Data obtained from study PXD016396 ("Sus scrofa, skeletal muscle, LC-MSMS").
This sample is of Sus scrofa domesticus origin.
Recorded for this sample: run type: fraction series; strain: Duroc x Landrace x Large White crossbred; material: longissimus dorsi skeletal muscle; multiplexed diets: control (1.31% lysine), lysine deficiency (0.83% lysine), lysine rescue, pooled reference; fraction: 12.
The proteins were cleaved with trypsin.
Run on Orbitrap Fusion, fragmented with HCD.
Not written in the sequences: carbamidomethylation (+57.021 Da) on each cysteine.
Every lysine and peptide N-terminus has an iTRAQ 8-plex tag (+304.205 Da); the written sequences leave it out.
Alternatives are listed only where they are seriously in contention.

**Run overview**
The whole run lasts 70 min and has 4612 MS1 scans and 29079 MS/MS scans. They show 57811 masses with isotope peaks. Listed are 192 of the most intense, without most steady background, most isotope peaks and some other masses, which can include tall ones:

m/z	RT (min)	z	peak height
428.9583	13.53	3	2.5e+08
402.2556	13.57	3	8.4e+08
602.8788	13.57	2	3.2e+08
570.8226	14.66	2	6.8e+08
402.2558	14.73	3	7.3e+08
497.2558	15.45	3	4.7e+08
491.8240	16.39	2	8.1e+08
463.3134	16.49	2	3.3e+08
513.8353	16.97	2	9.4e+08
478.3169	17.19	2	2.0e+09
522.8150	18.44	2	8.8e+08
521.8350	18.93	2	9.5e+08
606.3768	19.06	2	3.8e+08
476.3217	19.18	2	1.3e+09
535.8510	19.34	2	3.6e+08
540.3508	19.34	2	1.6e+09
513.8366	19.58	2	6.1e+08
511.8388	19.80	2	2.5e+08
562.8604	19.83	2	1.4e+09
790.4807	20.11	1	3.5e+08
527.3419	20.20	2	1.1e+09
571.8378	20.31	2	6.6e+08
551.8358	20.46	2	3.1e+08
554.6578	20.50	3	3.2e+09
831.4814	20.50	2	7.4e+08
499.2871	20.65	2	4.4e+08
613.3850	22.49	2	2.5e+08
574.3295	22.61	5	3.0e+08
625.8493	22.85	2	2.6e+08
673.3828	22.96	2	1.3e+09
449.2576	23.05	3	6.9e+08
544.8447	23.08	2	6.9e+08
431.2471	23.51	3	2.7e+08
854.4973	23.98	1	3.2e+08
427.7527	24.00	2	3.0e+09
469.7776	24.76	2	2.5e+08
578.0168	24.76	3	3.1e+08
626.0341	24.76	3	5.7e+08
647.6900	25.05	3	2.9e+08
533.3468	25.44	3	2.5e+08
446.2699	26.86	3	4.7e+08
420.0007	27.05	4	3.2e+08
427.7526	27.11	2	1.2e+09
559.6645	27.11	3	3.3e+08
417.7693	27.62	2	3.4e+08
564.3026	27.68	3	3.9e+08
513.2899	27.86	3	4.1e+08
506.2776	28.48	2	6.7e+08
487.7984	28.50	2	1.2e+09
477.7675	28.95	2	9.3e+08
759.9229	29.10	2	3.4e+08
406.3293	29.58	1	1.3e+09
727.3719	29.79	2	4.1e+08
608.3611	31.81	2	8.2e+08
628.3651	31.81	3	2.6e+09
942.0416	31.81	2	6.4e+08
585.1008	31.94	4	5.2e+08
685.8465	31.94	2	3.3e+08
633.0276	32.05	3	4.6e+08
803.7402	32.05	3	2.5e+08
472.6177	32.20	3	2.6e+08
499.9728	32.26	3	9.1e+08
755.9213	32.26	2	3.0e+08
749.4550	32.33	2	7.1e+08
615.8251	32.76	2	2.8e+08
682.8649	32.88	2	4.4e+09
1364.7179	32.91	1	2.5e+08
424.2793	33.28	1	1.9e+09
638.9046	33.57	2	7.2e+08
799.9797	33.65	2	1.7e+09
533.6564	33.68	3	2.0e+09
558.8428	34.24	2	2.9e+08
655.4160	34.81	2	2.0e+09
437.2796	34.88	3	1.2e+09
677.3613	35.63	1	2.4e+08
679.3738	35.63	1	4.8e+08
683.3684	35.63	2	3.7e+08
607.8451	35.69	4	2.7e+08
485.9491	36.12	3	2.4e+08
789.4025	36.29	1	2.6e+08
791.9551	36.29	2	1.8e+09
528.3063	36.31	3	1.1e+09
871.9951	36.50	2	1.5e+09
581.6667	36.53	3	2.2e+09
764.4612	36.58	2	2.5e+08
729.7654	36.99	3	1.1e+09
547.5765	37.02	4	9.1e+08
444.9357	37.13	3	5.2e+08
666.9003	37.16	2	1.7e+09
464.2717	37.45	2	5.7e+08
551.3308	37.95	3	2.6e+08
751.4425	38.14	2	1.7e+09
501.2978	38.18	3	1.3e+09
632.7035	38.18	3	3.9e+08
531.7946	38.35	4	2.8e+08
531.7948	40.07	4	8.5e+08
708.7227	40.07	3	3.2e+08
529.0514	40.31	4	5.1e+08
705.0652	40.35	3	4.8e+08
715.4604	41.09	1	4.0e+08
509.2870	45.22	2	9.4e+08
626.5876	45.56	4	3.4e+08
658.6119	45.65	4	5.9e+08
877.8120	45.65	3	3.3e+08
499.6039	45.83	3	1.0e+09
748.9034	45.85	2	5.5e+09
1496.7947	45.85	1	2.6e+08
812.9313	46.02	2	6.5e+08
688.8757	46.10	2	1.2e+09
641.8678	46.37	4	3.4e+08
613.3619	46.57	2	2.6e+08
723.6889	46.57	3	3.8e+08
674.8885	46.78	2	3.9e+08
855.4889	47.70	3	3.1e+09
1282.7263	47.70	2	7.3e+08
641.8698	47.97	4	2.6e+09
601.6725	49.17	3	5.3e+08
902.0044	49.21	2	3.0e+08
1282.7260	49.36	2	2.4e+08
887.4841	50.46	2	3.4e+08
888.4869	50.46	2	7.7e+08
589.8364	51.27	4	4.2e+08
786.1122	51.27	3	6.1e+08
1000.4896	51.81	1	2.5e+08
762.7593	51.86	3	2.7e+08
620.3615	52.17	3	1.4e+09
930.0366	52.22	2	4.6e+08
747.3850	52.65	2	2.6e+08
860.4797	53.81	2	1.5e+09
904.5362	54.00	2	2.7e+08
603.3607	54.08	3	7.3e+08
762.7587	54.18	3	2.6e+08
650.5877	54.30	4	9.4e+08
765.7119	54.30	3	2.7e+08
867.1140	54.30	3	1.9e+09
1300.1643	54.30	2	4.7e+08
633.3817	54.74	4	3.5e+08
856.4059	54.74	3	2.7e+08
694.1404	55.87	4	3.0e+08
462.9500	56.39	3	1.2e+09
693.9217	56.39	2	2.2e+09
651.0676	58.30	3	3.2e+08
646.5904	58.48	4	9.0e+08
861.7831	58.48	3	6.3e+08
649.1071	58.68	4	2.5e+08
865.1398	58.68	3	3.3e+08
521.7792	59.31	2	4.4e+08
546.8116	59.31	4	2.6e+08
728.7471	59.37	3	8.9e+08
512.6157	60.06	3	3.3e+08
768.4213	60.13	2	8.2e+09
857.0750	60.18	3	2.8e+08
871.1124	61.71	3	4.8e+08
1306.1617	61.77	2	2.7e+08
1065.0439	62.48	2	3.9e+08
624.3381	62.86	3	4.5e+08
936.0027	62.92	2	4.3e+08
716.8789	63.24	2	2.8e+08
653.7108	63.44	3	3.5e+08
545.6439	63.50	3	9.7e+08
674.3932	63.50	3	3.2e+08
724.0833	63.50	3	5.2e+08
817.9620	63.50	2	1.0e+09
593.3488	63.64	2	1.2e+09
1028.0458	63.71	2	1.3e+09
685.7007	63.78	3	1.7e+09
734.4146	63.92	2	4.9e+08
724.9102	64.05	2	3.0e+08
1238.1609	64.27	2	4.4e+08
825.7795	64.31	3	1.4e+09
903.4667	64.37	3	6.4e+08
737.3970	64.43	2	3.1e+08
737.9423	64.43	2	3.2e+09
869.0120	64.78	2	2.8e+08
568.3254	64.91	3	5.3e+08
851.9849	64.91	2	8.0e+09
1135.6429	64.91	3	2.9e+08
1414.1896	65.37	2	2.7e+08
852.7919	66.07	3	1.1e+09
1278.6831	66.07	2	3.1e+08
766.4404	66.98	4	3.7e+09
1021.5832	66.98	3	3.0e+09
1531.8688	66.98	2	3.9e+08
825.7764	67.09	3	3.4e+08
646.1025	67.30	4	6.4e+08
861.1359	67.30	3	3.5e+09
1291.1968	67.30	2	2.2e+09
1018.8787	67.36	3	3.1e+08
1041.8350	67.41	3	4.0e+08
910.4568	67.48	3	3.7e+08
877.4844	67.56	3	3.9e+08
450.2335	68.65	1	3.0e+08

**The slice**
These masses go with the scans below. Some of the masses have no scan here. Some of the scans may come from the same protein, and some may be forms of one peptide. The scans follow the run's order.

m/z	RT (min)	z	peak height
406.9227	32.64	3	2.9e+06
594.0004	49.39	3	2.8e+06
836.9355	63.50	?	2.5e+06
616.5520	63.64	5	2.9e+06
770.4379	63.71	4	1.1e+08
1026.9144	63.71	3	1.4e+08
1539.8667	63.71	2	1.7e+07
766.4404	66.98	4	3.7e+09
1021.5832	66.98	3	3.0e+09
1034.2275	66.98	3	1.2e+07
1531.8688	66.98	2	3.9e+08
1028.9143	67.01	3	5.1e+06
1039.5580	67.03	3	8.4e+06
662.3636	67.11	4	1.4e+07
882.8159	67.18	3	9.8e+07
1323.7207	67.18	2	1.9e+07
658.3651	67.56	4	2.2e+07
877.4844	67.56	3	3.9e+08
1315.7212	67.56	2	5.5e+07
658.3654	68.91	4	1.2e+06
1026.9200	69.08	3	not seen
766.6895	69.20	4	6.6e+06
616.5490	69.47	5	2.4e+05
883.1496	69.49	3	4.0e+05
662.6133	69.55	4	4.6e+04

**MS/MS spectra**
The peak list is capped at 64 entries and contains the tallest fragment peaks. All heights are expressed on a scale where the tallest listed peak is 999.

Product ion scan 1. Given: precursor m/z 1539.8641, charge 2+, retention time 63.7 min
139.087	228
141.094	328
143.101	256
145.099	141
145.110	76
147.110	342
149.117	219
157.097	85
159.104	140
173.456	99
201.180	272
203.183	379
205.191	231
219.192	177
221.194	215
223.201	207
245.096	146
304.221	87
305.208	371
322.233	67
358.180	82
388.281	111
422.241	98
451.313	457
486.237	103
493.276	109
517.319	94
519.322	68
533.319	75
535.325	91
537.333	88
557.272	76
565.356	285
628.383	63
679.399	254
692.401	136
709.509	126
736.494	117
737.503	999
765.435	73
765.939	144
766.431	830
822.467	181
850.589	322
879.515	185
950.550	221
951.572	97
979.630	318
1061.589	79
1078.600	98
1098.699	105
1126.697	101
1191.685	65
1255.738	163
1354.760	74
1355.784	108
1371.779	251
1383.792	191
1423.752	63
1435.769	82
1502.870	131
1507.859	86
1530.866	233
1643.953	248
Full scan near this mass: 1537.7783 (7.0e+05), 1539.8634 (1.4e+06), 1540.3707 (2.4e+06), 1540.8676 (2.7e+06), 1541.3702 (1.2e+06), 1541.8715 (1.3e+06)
Explained peaks: 737.503 b1, 766.431 y4, 451.313 y1, 305.208 intact tag, 850.589 b2, 979.630 b3, 565.356 y2, 679.399 y3, 1371.779 y10-64, 1643.953 b8, 1530.866 b7, 950.550 y6, 1383.792 b6, 879.515 y5, 1255.738 b5, 765.939 y11-18^2, 1502.870 a7, 709.509 a1, 1098.699 a4, 1126.697 b4, 1078.600 y7, 1507.859 precursor-64^2, 1435.769 y10, 1061.589 y7-17, 557.272 PM(ox)LQA internal, 1191.685 y8
Candidates, best first:
  KIEFEQFLPM(ox)LQAISNNK	high
Source protein: Myosin light chain 1/3, skeletal muscle isoform (A0A4X1UWV2)

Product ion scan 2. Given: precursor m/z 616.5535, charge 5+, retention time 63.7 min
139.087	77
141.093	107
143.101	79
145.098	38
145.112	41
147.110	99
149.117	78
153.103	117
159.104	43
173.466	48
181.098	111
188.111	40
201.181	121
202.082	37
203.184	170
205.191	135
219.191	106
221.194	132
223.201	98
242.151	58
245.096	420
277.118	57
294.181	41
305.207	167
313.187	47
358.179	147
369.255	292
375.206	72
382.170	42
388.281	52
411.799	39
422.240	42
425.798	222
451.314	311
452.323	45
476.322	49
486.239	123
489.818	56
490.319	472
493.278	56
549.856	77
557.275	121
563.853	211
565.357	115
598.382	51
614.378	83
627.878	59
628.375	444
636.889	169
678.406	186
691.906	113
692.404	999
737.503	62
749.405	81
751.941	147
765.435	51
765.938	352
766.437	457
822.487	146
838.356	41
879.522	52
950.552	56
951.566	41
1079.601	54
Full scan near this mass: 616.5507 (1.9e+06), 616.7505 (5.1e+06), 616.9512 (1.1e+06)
Same neutral mass as scan 1, at another charge and at about the same time. Recurring here: scan 1's b1, y1, y2, y4, y5 and y6.
Explained peaks: 692.404 b6^2, 490.319 b3^2, 766.437 y4, 628.375 b5^2, 245.096 PM(ox) internal, 765.938 b7^2, 451.314 y1, 369.255 b1^2, 425.798 b2^2, 563.853 b4^2, 358.179 LPM(ox) internal, 822.487 b8^2, 557.275 PM(ox)LQA internal, 565.357 y2, 749.405 y4-17, 375.206 y4-17^2, 737.503 b1, 242.151 LQ internal, 277.118 EF internal, 950.552 y6, 879.522 y5, 313.187 LQA internal, 202.082 SN internal
Candidates, best first:
  KIEFEQFLPM(ox)LQAISNNK	high
Source protein: Myosin light chain 1/3, skeletal muscle isoform (A0A4X1UWV2)

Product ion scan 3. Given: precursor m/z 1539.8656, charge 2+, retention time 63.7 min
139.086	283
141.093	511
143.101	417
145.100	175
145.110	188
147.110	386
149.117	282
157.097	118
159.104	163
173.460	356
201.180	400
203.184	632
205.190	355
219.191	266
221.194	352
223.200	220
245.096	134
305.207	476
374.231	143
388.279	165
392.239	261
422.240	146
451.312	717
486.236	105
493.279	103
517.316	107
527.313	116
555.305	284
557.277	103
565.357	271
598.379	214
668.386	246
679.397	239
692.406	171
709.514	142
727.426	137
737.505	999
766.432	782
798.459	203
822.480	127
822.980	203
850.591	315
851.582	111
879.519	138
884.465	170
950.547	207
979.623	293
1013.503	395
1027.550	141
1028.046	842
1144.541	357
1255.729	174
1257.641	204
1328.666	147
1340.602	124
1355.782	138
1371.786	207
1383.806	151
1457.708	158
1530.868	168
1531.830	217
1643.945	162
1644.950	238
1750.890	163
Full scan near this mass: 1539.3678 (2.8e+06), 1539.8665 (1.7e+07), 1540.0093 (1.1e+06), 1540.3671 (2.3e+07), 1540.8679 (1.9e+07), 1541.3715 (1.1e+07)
Same precursor as scan 1 and at about the same time. The peaks in common include scan 1's b7, b8, y1, y2, y3, y4, y5 and y6.
Explained peaks: 737.505 b1, 766.432 y4, 451.312 y1, 305.207 intact tag, 850.591 b2, 979.623 b3, 565.357 y2, 679.397 y3, 1644.950 b8+i, 1531.830 y11-17, 950.547 y6, 1255.729 b5, 1530.868 b7, 1643.945 b8, 1383.806 b6, 709.514 a1, 879.519 y5, 486.236 PM(ox)LQ internal
Candidates, best first:
  KIEFEQFLPM(ox)LQAISNNK	high
Source protein: Myosin light chain 1/3, skeletal muscle isoform (A0A4X1UWV2)

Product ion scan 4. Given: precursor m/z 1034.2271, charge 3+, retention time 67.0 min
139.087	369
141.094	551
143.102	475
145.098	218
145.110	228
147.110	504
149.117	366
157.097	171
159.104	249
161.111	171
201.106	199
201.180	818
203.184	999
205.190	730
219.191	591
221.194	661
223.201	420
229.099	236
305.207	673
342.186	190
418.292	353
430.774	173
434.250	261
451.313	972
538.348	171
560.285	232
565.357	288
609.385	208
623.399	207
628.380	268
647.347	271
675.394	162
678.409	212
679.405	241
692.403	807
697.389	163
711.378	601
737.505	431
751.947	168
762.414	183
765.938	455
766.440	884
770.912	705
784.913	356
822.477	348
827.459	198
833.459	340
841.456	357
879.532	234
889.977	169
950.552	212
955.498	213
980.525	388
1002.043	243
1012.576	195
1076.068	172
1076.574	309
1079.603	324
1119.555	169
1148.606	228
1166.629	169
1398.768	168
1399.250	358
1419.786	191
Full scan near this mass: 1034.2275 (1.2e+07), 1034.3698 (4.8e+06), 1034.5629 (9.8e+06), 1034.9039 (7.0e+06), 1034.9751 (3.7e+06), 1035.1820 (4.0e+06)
Relative to scan 2, the neutral mass is about 21.93 Da heavier. Recurring here: that scan's b1, y1, y2, y4 and y6.
Explained peaks: 451.313 y1, 766.440 y4, 305.207 intact tag, 711.378 b6^2, 737.505 b1, 841.456 b8^2, 784.913 b7^2, 1076.574 b12^2+i, 565.357 y2, 647.347 b5^2, 679.405 y3, 955.498 b10^2, 950.552 y6, 1419.786 y10, 1076.068 b12^2, 889.977 b9^2
Candidates, best first:
  KIEFEQFLPMLQAISNNK plus a potassium ion in place of a proton (+37.956 Da), site not determined	fairly high
Source protein: Myosin light chain 1/3, skeletal muscle isoform (A0A4X1UWV2)

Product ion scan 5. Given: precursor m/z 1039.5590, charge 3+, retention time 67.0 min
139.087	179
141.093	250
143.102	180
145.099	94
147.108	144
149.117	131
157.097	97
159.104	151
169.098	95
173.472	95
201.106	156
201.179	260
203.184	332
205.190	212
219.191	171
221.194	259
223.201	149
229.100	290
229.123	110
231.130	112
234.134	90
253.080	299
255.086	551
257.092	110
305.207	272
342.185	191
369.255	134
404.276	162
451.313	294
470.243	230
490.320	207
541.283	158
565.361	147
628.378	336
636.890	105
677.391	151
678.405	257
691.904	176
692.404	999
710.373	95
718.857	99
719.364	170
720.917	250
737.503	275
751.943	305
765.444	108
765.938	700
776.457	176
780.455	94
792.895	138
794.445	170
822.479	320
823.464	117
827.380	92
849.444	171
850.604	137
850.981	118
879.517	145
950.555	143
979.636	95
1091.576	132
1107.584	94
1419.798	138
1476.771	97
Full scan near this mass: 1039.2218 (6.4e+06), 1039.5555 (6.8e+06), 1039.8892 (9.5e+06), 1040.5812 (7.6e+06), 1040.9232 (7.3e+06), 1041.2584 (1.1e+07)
Explained peaks: none
Candidates, best first: no reliable match

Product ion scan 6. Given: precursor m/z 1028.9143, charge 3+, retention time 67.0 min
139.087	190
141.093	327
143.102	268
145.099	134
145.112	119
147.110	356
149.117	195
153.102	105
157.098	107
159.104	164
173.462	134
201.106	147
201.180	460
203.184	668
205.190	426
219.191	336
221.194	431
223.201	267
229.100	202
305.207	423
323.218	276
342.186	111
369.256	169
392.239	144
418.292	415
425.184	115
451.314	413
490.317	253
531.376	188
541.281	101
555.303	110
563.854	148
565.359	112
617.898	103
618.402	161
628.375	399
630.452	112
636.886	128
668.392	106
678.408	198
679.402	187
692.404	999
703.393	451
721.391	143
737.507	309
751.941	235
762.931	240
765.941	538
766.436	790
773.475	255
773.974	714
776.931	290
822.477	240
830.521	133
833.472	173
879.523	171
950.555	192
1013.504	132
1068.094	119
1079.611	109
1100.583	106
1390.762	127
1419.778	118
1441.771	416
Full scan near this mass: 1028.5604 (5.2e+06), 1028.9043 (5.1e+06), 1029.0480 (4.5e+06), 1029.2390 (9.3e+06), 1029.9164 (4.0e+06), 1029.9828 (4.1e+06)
Explained peaks: none
Candidates, best first: no reliable match

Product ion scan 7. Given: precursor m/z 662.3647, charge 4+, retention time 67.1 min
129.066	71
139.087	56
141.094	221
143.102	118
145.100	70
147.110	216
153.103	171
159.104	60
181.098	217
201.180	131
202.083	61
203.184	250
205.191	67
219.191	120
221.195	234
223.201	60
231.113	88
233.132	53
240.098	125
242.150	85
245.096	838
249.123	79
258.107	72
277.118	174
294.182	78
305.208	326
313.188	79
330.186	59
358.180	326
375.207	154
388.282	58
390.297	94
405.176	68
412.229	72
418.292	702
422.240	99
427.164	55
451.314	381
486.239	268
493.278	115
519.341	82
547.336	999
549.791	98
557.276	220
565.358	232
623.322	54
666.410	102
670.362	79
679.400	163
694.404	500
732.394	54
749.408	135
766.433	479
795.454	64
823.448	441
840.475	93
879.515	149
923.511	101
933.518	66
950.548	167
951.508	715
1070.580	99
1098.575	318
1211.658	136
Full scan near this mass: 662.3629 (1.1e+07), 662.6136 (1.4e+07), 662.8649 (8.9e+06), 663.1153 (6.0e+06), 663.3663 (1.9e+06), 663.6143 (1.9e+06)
Relative to scan 1, this peptide measures about 432.28 Da lighter. Recurring here: that scan's y1, y2, y3, y4, y5 and y6. Shifted by that mass: scan 1's b3 to 547.336 (b2 here), b4 to 694.404 (b3 here), b5 to 823.448 (b4 here), b6 to 951.508 (b5 here), b7 to 1098.575 (b6 here).
Explained peaks: 547.336 b2, 245.096 PM(ox) internal, 951.508 b5, 418.292 b1, 694.404 b3, 766.433 y4, 823.448 b4, 451.314 y1, 358.180 LPM(ox) internal, 1098.575 b6, 565.358 y2, 557.276 PM(ox)LQA internal, 277.118 EF internal, 950.548 y6, 679.400 y3, 375.207 y4-17^2, 879.515 y5, 1211.658 b7, 749.408 y4-17, 240.098 EQ-18 internal, 666.410 a3, 923.511 a5, 1070.580 a6, 390.297 a1, 242.150 LQ internal, 519.341 a2, 313.188 LQA internal, 249.123 EF-28 internal, 258.107 EQ internal, 405.176 FEQ internal, 933.518 y6-17, 795.454 a4, 202.083 SN internal
Candidates, best first:
  IEFEQFLPM(ox)LQAISNNK	high
Source protein: Myosin light chain 1/3, skeletal muscle isoform (A0A4X1UWV2)

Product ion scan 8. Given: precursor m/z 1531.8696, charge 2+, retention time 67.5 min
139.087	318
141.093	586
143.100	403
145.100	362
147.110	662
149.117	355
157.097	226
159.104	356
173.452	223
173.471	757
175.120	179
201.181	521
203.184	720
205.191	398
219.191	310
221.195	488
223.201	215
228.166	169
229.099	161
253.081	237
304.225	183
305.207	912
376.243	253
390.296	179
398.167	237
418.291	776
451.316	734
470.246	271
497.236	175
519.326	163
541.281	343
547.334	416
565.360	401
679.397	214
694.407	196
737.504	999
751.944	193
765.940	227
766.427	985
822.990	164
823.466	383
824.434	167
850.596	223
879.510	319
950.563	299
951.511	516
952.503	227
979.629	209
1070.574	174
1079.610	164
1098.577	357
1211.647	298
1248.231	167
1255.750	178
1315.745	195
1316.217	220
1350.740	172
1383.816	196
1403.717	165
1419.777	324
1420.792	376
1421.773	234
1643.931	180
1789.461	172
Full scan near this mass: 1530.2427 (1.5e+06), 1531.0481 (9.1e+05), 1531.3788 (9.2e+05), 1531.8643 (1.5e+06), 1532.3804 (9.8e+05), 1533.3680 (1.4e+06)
Compared with scan 1, this peptide measures about 15.99 Da lighter. The peaks in common include scan 1's b6, b8, y1, y2, y3, y4, y5 and y6. Shifted by that mass: scan 1's y10 to 1419.777.
Explained peaks: 737.504 b1, 766.427 y4, 305.207 intact tag, 451.316 y1, 565.360 y2, 1420.792 y10+i, 1098.577 y16-17^2, 1419.777 y10, 879.510 y5, 950.563 y6, 850.596 b2, 679.397 y3, 979.629 b3, 1383.816 b6, 1643.931 b8, 1255.750 b5
Candidates, best first:
  KIEFEQFLPMLQAISNNK	high
Source protein: Myosin light chain 1/3, skeletal muscle isoform (A0A4X1UWV2)

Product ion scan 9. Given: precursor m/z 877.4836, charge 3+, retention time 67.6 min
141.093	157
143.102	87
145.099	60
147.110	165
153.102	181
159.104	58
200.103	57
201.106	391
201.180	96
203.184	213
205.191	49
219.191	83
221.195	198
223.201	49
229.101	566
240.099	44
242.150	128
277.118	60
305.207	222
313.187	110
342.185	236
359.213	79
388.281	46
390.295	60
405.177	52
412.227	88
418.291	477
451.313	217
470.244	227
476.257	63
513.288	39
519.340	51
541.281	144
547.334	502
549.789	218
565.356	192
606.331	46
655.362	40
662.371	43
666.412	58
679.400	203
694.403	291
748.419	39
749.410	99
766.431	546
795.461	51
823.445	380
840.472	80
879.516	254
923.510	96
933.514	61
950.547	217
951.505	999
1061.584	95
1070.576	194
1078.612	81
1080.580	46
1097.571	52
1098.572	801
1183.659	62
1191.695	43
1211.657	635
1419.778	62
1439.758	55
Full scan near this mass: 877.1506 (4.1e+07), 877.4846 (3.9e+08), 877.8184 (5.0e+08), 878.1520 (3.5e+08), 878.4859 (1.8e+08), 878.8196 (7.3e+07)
Compared with scan 7, this peptide measures about 16.00 Da lighter. The peaks in common include scan 7's b6, b7, y1, y2, y3, y4, y5 and y6.
Explained peaks: 951.505 b5, 1098.572 b6, 1211.657 b7, 229.101 PM internal, 766.431 y4, 547.334 b2, 418.291 b1, 201.106 PM-28 internal, 823.445 b4, 694.403 b3, 879.516 y5, 342.185 LPM internal, 470.244 PMLQ internal, 451.313 y1, 950.547 y6, 679.400 y3, 1070.576 a6, 565.356 y2, 541.281 PMLQA internal, 242.150 LQ internal, 313.187 LQA internal, 749.410 y4-17, 923.510 a5, 1061.584 y7-17, 1078.612 y7, 840.472 y12^2, 1419.778 y10, 1183.659 a7, 390.295 a1, 277.118 EF internal, 666.412 a3, 200.103 QA internal, 1439.758 b9, 405.177 FEQ internal, 519.340 a2, 662.371 y3-17, 1191.695 y8, 748.419 y4-18
Candidates, best first:
  IEFEQFLPMLQAISNNK	high
Source protein: Myosin light chain 1/3, skeletal muscle isoform (A0A4X1UWV2)

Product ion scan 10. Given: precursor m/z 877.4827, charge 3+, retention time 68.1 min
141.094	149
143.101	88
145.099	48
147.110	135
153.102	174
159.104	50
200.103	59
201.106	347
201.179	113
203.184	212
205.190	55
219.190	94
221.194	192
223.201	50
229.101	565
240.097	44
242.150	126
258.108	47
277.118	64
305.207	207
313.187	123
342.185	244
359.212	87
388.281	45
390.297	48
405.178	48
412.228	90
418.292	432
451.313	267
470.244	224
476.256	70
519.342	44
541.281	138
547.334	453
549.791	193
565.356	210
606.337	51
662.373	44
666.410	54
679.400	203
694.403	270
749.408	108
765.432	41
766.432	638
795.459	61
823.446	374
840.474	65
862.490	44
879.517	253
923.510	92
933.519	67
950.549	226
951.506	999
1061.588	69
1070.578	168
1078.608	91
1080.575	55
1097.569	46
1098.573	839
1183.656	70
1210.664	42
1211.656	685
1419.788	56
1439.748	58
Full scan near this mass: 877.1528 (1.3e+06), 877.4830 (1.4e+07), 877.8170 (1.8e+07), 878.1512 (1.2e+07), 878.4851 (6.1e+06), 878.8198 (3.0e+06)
Same precursor as scan 9. The peaks in common include that scan's y2, y3, y4, y5, y6, y7, y10 and y12^2.
Explained peaks: 951.506 b5, 1098.573 b6, 1211.656 b7, 766.432 y4, 229.101 PM internal, 547.334 b2, 418.292 b1, 823.446 b4, 201.106 PM-28 internal, 694.403 b3, 451.313 y1, 879.517 y5, 342.185 LPM internal, 950.549 y6, 470.244 PMLQ internal, 565.356 y2, 679.400 y3, 1070.578 a6, 541.281 PMLQA internal, 242.150 LQ internal, 313.187 LQA internal, 749.408 y4-17, 923.510 a5, 1078.608 y7, 1183.656 a7, 1061.588 y7-17, 933.519 y6-17, 840.474 y12^2, 277.118 EF internal, 200.103 QA internal, 1439.748 b9, 1419.788 y10, 666.410 a3, 405.178 FEQ internal, 390.297 a1, 258.108 EQ internal, 662.373 y3-17, 862.490 y5-17, 240.097 EQ-18 internal, 519.342 a2
Candidates, best first:
  IEFEQFLPMLQAISNNK	high
Source protein: Myosin light chain 1/3, skeletal muscle isoform (A0A4X1UWV2)

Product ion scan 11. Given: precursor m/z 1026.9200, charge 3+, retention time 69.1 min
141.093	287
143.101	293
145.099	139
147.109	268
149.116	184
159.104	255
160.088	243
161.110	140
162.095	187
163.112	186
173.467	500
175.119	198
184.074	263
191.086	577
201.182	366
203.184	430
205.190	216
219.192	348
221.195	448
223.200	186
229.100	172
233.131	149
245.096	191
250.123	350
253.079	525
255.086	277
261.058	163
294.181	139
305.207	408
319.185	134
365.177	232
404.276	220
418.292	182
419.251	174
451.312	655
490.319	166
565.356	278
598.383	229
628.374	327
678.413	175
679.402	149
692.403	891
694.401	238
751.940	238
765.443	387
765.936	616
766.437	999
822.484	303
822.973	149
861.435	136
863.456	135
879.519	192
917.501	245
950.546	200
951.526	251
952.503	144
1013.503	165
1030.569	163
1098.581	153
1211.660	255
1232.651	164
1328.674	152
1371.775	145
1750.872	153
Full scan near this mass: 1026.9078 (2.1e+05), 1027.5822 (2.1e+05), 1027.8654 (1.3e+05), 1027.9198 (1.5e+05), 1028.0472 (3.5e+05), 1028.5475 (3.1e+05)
The same neutral mass as scan 2, at another charge, but 5 min later. Recurring here: scan 2's b6^2, b7^2, b8^2, y1, y2, y4, y5 and y6.
Explained peaks: 766.437 y4, 692.403 b6^2, 451.312 y1, 765.936 b7^2, 628.374 b5^2, 822.484 b8^2, 565.356 y2, 950.546 y6, 879.519 y5, 490.319 b3^2, 679.402 y3, 1371.775 y10-64
Candidates, best first:
  KIEFEQFLPM(ox)LQAISNNK	high
Source protein: Myosin light chain 1/3, skeletal muscle isoform (A0A4X1UWV2)

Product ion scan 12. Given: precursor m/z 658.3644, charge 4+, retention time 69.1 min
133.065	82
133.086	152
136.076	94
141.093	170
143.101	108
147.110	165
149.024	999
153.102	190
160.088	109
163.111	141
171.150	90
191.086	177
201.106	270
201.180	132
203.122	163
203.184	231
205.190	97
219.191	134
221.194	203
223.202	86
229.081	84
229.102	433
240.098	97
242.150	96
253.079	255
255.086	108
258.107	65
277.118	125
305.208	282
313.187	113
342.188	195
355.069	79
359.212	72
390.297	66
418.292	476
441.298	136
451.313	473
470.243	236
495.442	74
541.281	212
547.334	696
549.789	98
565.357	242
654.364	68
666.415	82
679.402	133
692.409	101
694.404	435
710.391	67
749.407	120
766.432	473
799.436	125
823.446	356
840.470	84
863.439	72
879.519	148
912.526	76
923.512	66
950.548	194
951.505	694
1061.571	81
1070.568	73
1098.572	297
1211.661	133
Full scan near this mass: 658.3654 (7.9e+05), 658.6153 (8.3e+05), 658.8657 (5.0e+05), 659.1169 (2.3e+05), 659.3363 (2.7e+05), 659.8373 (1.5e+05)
The same neutral mass as scan 9, at another charge, but 2 min later. The peaks in common include that scan's b7, y1, y2, y3, y4, y5, y6 and y12^2.
Explained peaks: 547.334 b2, 951.505 b5, 418.292 b1, 451.313 y1, 766.432 y4, 694.404 b3, 823.446 b4, 1098.572 b6, 565.357 y2, 470.243 PMLQ internal, 541.281 PMLQA internal, 950.548 y6, 879.519 y5, 1211.661 b7, 679.402 y3, 277.118 EF internal, 749.407 y4-17, 313.187 LQA internal, 240.098 EQ-18 internal, 242.150 LQ internal, 840.470 y12^2, 666.415 a3, 1061.571 y7-17, 654.364 PMLQAI internal, 710.391 y10^2, 390.297 a1, 923.512 a5, 258.107 EQ internal
Candidates, best first:
  IEFEQFLPMLQAISNNK	high
Source protein: Myosin light chain 1/3, skeletal muscle isoform (A0A4X1UWV2)

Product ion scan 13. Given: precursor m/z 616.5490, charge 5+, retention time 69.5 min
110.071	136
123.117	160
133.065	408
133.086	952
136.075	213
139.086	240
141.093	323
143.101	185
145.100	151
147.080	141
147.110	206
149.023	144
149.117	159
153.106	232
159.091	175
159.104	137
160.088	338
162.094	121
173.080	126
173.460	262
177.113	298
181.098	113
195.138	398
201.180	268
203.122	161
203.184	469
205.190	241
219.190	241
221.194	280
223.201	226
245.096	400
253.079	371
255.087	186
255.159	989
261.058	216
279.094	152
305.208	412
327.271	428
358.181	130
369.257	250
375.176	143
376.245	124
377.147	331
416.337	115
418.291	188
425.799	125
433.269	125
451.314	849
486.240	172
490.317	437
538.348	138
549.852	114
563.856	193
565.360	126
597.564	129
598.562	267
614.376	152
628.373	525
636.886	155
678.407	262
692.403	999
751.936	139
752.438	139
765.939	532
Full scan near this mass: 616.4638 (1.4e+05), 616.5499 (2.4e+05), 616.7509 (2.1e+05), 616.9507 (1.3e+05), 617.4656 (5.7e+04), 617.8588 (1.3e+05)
The same precursor as scan 2, but 6 min later. Recurring here: scan 2's b2^2, b3^2, b4^2, b5^2, b6^2, b7^2, y1 and y2.
Explained peaks: 692.403 b6^2, 451.314 y1, 765.939 b7^2, 628.373 b5^2, 490.317 b3^2, 305.208 intact tag, 369.257 b1^2, 563.856 b4^2, 565.360 y2, 425.799 b2^2
Candidates, best first:
  KIEFEQFLPM(ox)LQAISNNK	high
Source protein: Myosin light chain 1/3, skeletal muscle isoform (A0A4X1UWV2)

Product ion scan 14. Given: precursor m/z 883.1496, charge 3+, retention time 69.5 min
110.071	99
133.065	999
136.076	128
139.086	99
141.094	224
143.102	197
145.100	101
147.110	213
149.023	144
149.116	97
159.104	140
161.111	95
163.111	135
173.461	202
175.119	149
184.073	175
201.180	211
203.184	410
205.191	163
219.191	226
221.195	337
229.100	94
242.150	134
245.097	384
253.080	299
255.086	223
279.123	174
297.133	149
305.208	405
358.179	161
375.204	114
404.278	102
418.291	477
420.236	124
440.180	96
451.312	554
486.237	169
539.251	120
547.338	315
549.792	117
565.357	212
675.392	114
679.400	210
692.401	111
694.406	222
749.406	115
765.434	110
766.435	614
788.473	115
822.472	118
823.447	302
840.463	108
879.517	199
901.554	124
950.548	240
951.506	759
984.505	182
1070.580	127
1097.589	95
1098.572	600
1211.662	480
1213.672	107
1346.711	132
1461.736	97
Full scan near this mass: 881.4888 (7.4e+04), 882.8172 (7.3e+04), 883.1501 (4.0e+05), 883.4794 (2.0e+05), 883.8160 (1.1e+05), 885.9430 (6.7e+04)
Explained peaks: 951.506 b5, 766.435 y4, 1098.572 b6, 451.312 y1, 1211.662 b7, 418.291 b1, 547.338 b2, 823.447 b4, 950.548 y6, 694.406 b3, 565.357 y2, 679.400 y3, 879.517 y5, 486.237 PM(ox)LQ internal, 358.179 LPM(ox) internal, 1070.580 a6, 749.406 y4-17, 375.204 y4-17^2
Candidates, best first:
  IEFEQFLPM(ox)LQAISNNK selected as M+1	medium
  IEFEQFLP(ox)MLQAISNNK selected as M+1	very low
Same sequence; the site is what is uncertain.
Source protein: Myosin light chain 1/3, skeletal muscle isoform (A0A4X1UWV2)

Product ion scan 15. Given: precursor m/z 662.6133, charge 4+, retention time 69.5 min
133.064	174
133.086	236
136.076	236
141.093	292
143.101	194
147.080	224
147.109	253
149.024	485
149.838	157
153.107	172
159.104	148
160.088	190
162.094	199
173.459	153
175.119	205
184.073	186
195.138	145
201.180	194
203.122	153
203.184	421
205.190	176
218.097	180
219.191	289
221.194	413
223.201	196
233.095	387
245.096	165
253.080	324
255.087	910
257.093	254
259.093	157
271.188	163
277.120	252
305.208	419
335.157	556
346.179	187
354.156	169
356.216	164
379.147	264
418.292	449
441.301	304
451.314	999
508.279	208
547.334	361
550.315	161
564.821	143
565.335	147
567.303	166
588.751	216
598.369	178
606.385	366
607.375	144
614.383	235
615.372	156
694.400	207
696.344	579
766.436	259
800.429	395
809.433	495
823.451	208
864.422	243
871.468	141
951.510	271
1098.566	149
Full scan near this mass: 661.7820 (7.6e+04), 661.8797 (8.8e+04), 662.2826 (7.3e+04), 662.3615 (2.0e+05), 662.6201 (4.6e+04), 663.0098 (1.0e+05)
Explained peaks: 451.314 y1, 418.292 b1, 305.208 intact tag, 547.334 b2, 766.436 y4, 823.451 b4, 694.400 b3, 1098.566 b6
Candidates, best first:
  IEFEQFLPM(ox)LQAISNNK selected as M+1	medium
  IEFEQFLP(ox)MLQAISNNK selected as M+1	very low
Same sequence; the site is what is uncertain.
Source protein: Myosin light chain 1/3, skeletal muscle isoform (A0A4X1UWV2)

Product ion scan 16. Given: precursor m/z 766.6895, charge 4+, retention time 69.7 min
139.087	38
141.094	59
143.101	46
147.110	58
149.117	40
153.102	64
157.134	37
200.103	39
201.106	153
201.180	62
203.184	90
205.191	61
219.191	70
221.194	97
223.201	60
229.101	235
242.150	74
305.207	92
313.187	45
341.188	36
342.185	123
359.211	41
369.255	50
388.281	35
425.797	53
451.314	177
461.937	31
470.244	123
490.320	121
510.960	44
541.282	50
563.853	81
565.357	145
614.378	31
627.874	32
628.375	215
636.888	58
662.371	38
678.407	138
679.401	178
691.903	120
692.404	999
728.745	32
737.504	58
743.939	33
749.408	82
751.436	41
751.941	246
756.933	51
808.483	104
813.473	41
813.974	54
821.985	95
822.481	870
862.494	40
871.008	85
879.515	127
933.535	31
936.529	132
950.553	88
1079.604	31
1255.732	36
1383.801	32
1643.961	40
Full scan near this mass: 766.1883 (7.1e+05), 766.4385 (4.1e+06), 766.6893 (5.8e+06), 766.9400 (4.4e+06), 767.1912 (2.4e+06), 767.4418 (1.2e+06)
Explained peaks: 692.404 b6^2, 822.481 b8^2, 229.101 PM internal, 628.375 b5^2, 679.401 y3, 451.314 y1, 201.106 PM-28 internal, 565.357 y2, 936.529 b10^2, 879.515 y5, 342.185 LPM internal, 470.244 PMLQ internal, 490.320 b3^2, 950.553 y6, 871.008 b9^2, 749.408 y4-17, 563.853 b4^2, 242.150 LQ internal, 737.504 b1, 813.974 b8-17^2, 425.797 b2^2, 756.933 b7-18^2, 369.255 b1^2, 313.187 LQA internal, 813.473 b8-18^2, 862.494 y5-17, 1643.961 b8, 200.103 QA internal, 662.371 y3-17, 1255.732 b5, 1383.801 b6, 933.535 y6-17
Candidates, best first:
  KIEFEQFLPMLQAISNNK selected as M+1	fairly high
Source protein: Myosin light chain 1/3, skeletal muscle isoform (A0A4X1UWV2)

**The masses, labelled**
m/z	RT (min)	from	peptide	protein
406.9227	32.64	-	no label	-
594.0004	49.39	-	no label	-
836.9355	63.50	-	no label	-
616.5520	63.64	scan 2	KIEFEQFLPM(ox)LQAISNNK	Myosin light chain 1/3, skeletal muscle isoform (A0A4X1UWV2)
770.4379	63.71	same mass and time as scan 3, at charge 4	KIEFEQFLPM(ox)LQAISNNK	Myosin light chain 1/3, skeletal muscle isoform (A0A4X1UWV2)
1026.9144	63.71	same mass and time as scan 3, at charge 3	KIEFEQFLPM(ox)LQAISNNK	Myosin light chain 1/3, skeletal muscle isoform (A0A4X1UWV2)
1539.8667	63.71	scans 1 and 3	KIEFEQFLPM(ox)LQAISNNK	Myosin light chain 1/3, skeletal muscle isoform (A0A4X1UWV2)
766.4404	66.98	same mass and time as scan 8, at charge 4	KIEFEQFLPMLQAISNNK	Myosin light chain 1/3, skeletal muscle isoform (A0A4X1UWV2)
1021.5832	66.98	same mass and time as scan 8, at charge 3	KIEFEQFLPMLQAISNNK	Myosin light chain 1/3, skeletal muscle isoform (A0A4X1UWV2)
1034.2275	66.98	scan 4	KIEFEQFLPMLQAISNNK, carrying a potassium ion in place of a proton (+37.956 Da) at an undetermined site	Myosin light chain 1/3, skeletal muscle isoform (A0A4X1UWV2)
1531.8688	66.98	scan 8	KIEFEQFLPMLQAISNNK	Myosin light chain 1/3, skeletal muscle isoform (A0A4X1UWV2)
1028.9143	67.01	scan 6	no label	-
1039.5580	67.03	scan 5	no label	-
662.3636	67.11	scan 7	IEFEQFLPM(ox)LQAISNNK	Myosin light chain 1/3, skeletal muscle isoform (A0A4X1UWV2)
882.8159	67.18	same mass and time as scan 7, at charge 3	IEFEQFLPM(ox)LQAISNNK	Myosin light chain 1/3, skeletal muscle isoform (A0A4X1UWV2)
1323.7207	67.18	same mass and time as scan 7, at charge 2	IEFEQFLPM(ox)LQAISNNK	Myosin light chain 1/3, skeletal muscle isoform (A0A4X1UWV2)
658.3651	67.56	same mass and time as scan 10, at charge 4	IEFEQFLPMLQAISNNK	Myosin light chain 1/3, skeletal muscle isoform (A0A4X1UWV2)
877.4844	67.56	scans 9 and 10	IEFEQFLPMLQAISNNK	Myosin light chain 1/3, skeletal muscle isoform (A0A4X1UWV2)
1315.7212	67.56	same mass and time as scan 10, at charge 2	IEFEQFLPMLQAISNNK	Myosin light chain 1/3, skeletal muscle isoform (A0A4X1UWV2)
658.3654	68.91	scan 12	IEFEQFLPMLQAISNNK	Myosin light chain 1/3, skeletal muscle isoform (A0A4X1UWV2)
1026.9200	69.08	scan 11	KIEFEQFLPM(ox)LQAISNNK	Myosin light chain 1/3, skeletal muscle isoform (A0A4X1UWV2)
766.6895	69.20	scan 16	KIEFEQFLPMLQAISNNK selected as M+1	Myosin light chain 1/3, skeletal muscle isoform (A0A4X1UWV2)
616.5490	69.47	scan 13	KIEFEQFLPM(ox)LQAISNNK	Myosin light chain 1/3, skeletal muscle isoform (A0A4X1UWV2)
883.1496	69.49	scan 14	IEFEQFLPM(ox)LQAISNNK selected as M+1 (site uncertain)	Myosin light chain 1/3, skeletal muscle isoform (A0A4X1UWV2)
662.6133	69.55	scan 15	IEFEQFLPM(ox)LQAISNNK selected as M+1 (site uncertain)	Myosin light chain 1/3, skeletal muscle isoform (A0A4X1UWV2)

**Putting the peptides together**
- Scans 1, 2, 3, 4, 7, 8, 9, 10, 11, 12, 13, 14, 15 and 16: 2 peptides of Myosin light chain 1/3, skeletal muscle isoform (A0A4X1UWV2). These scans cover residues 230-247 of its 317 residues.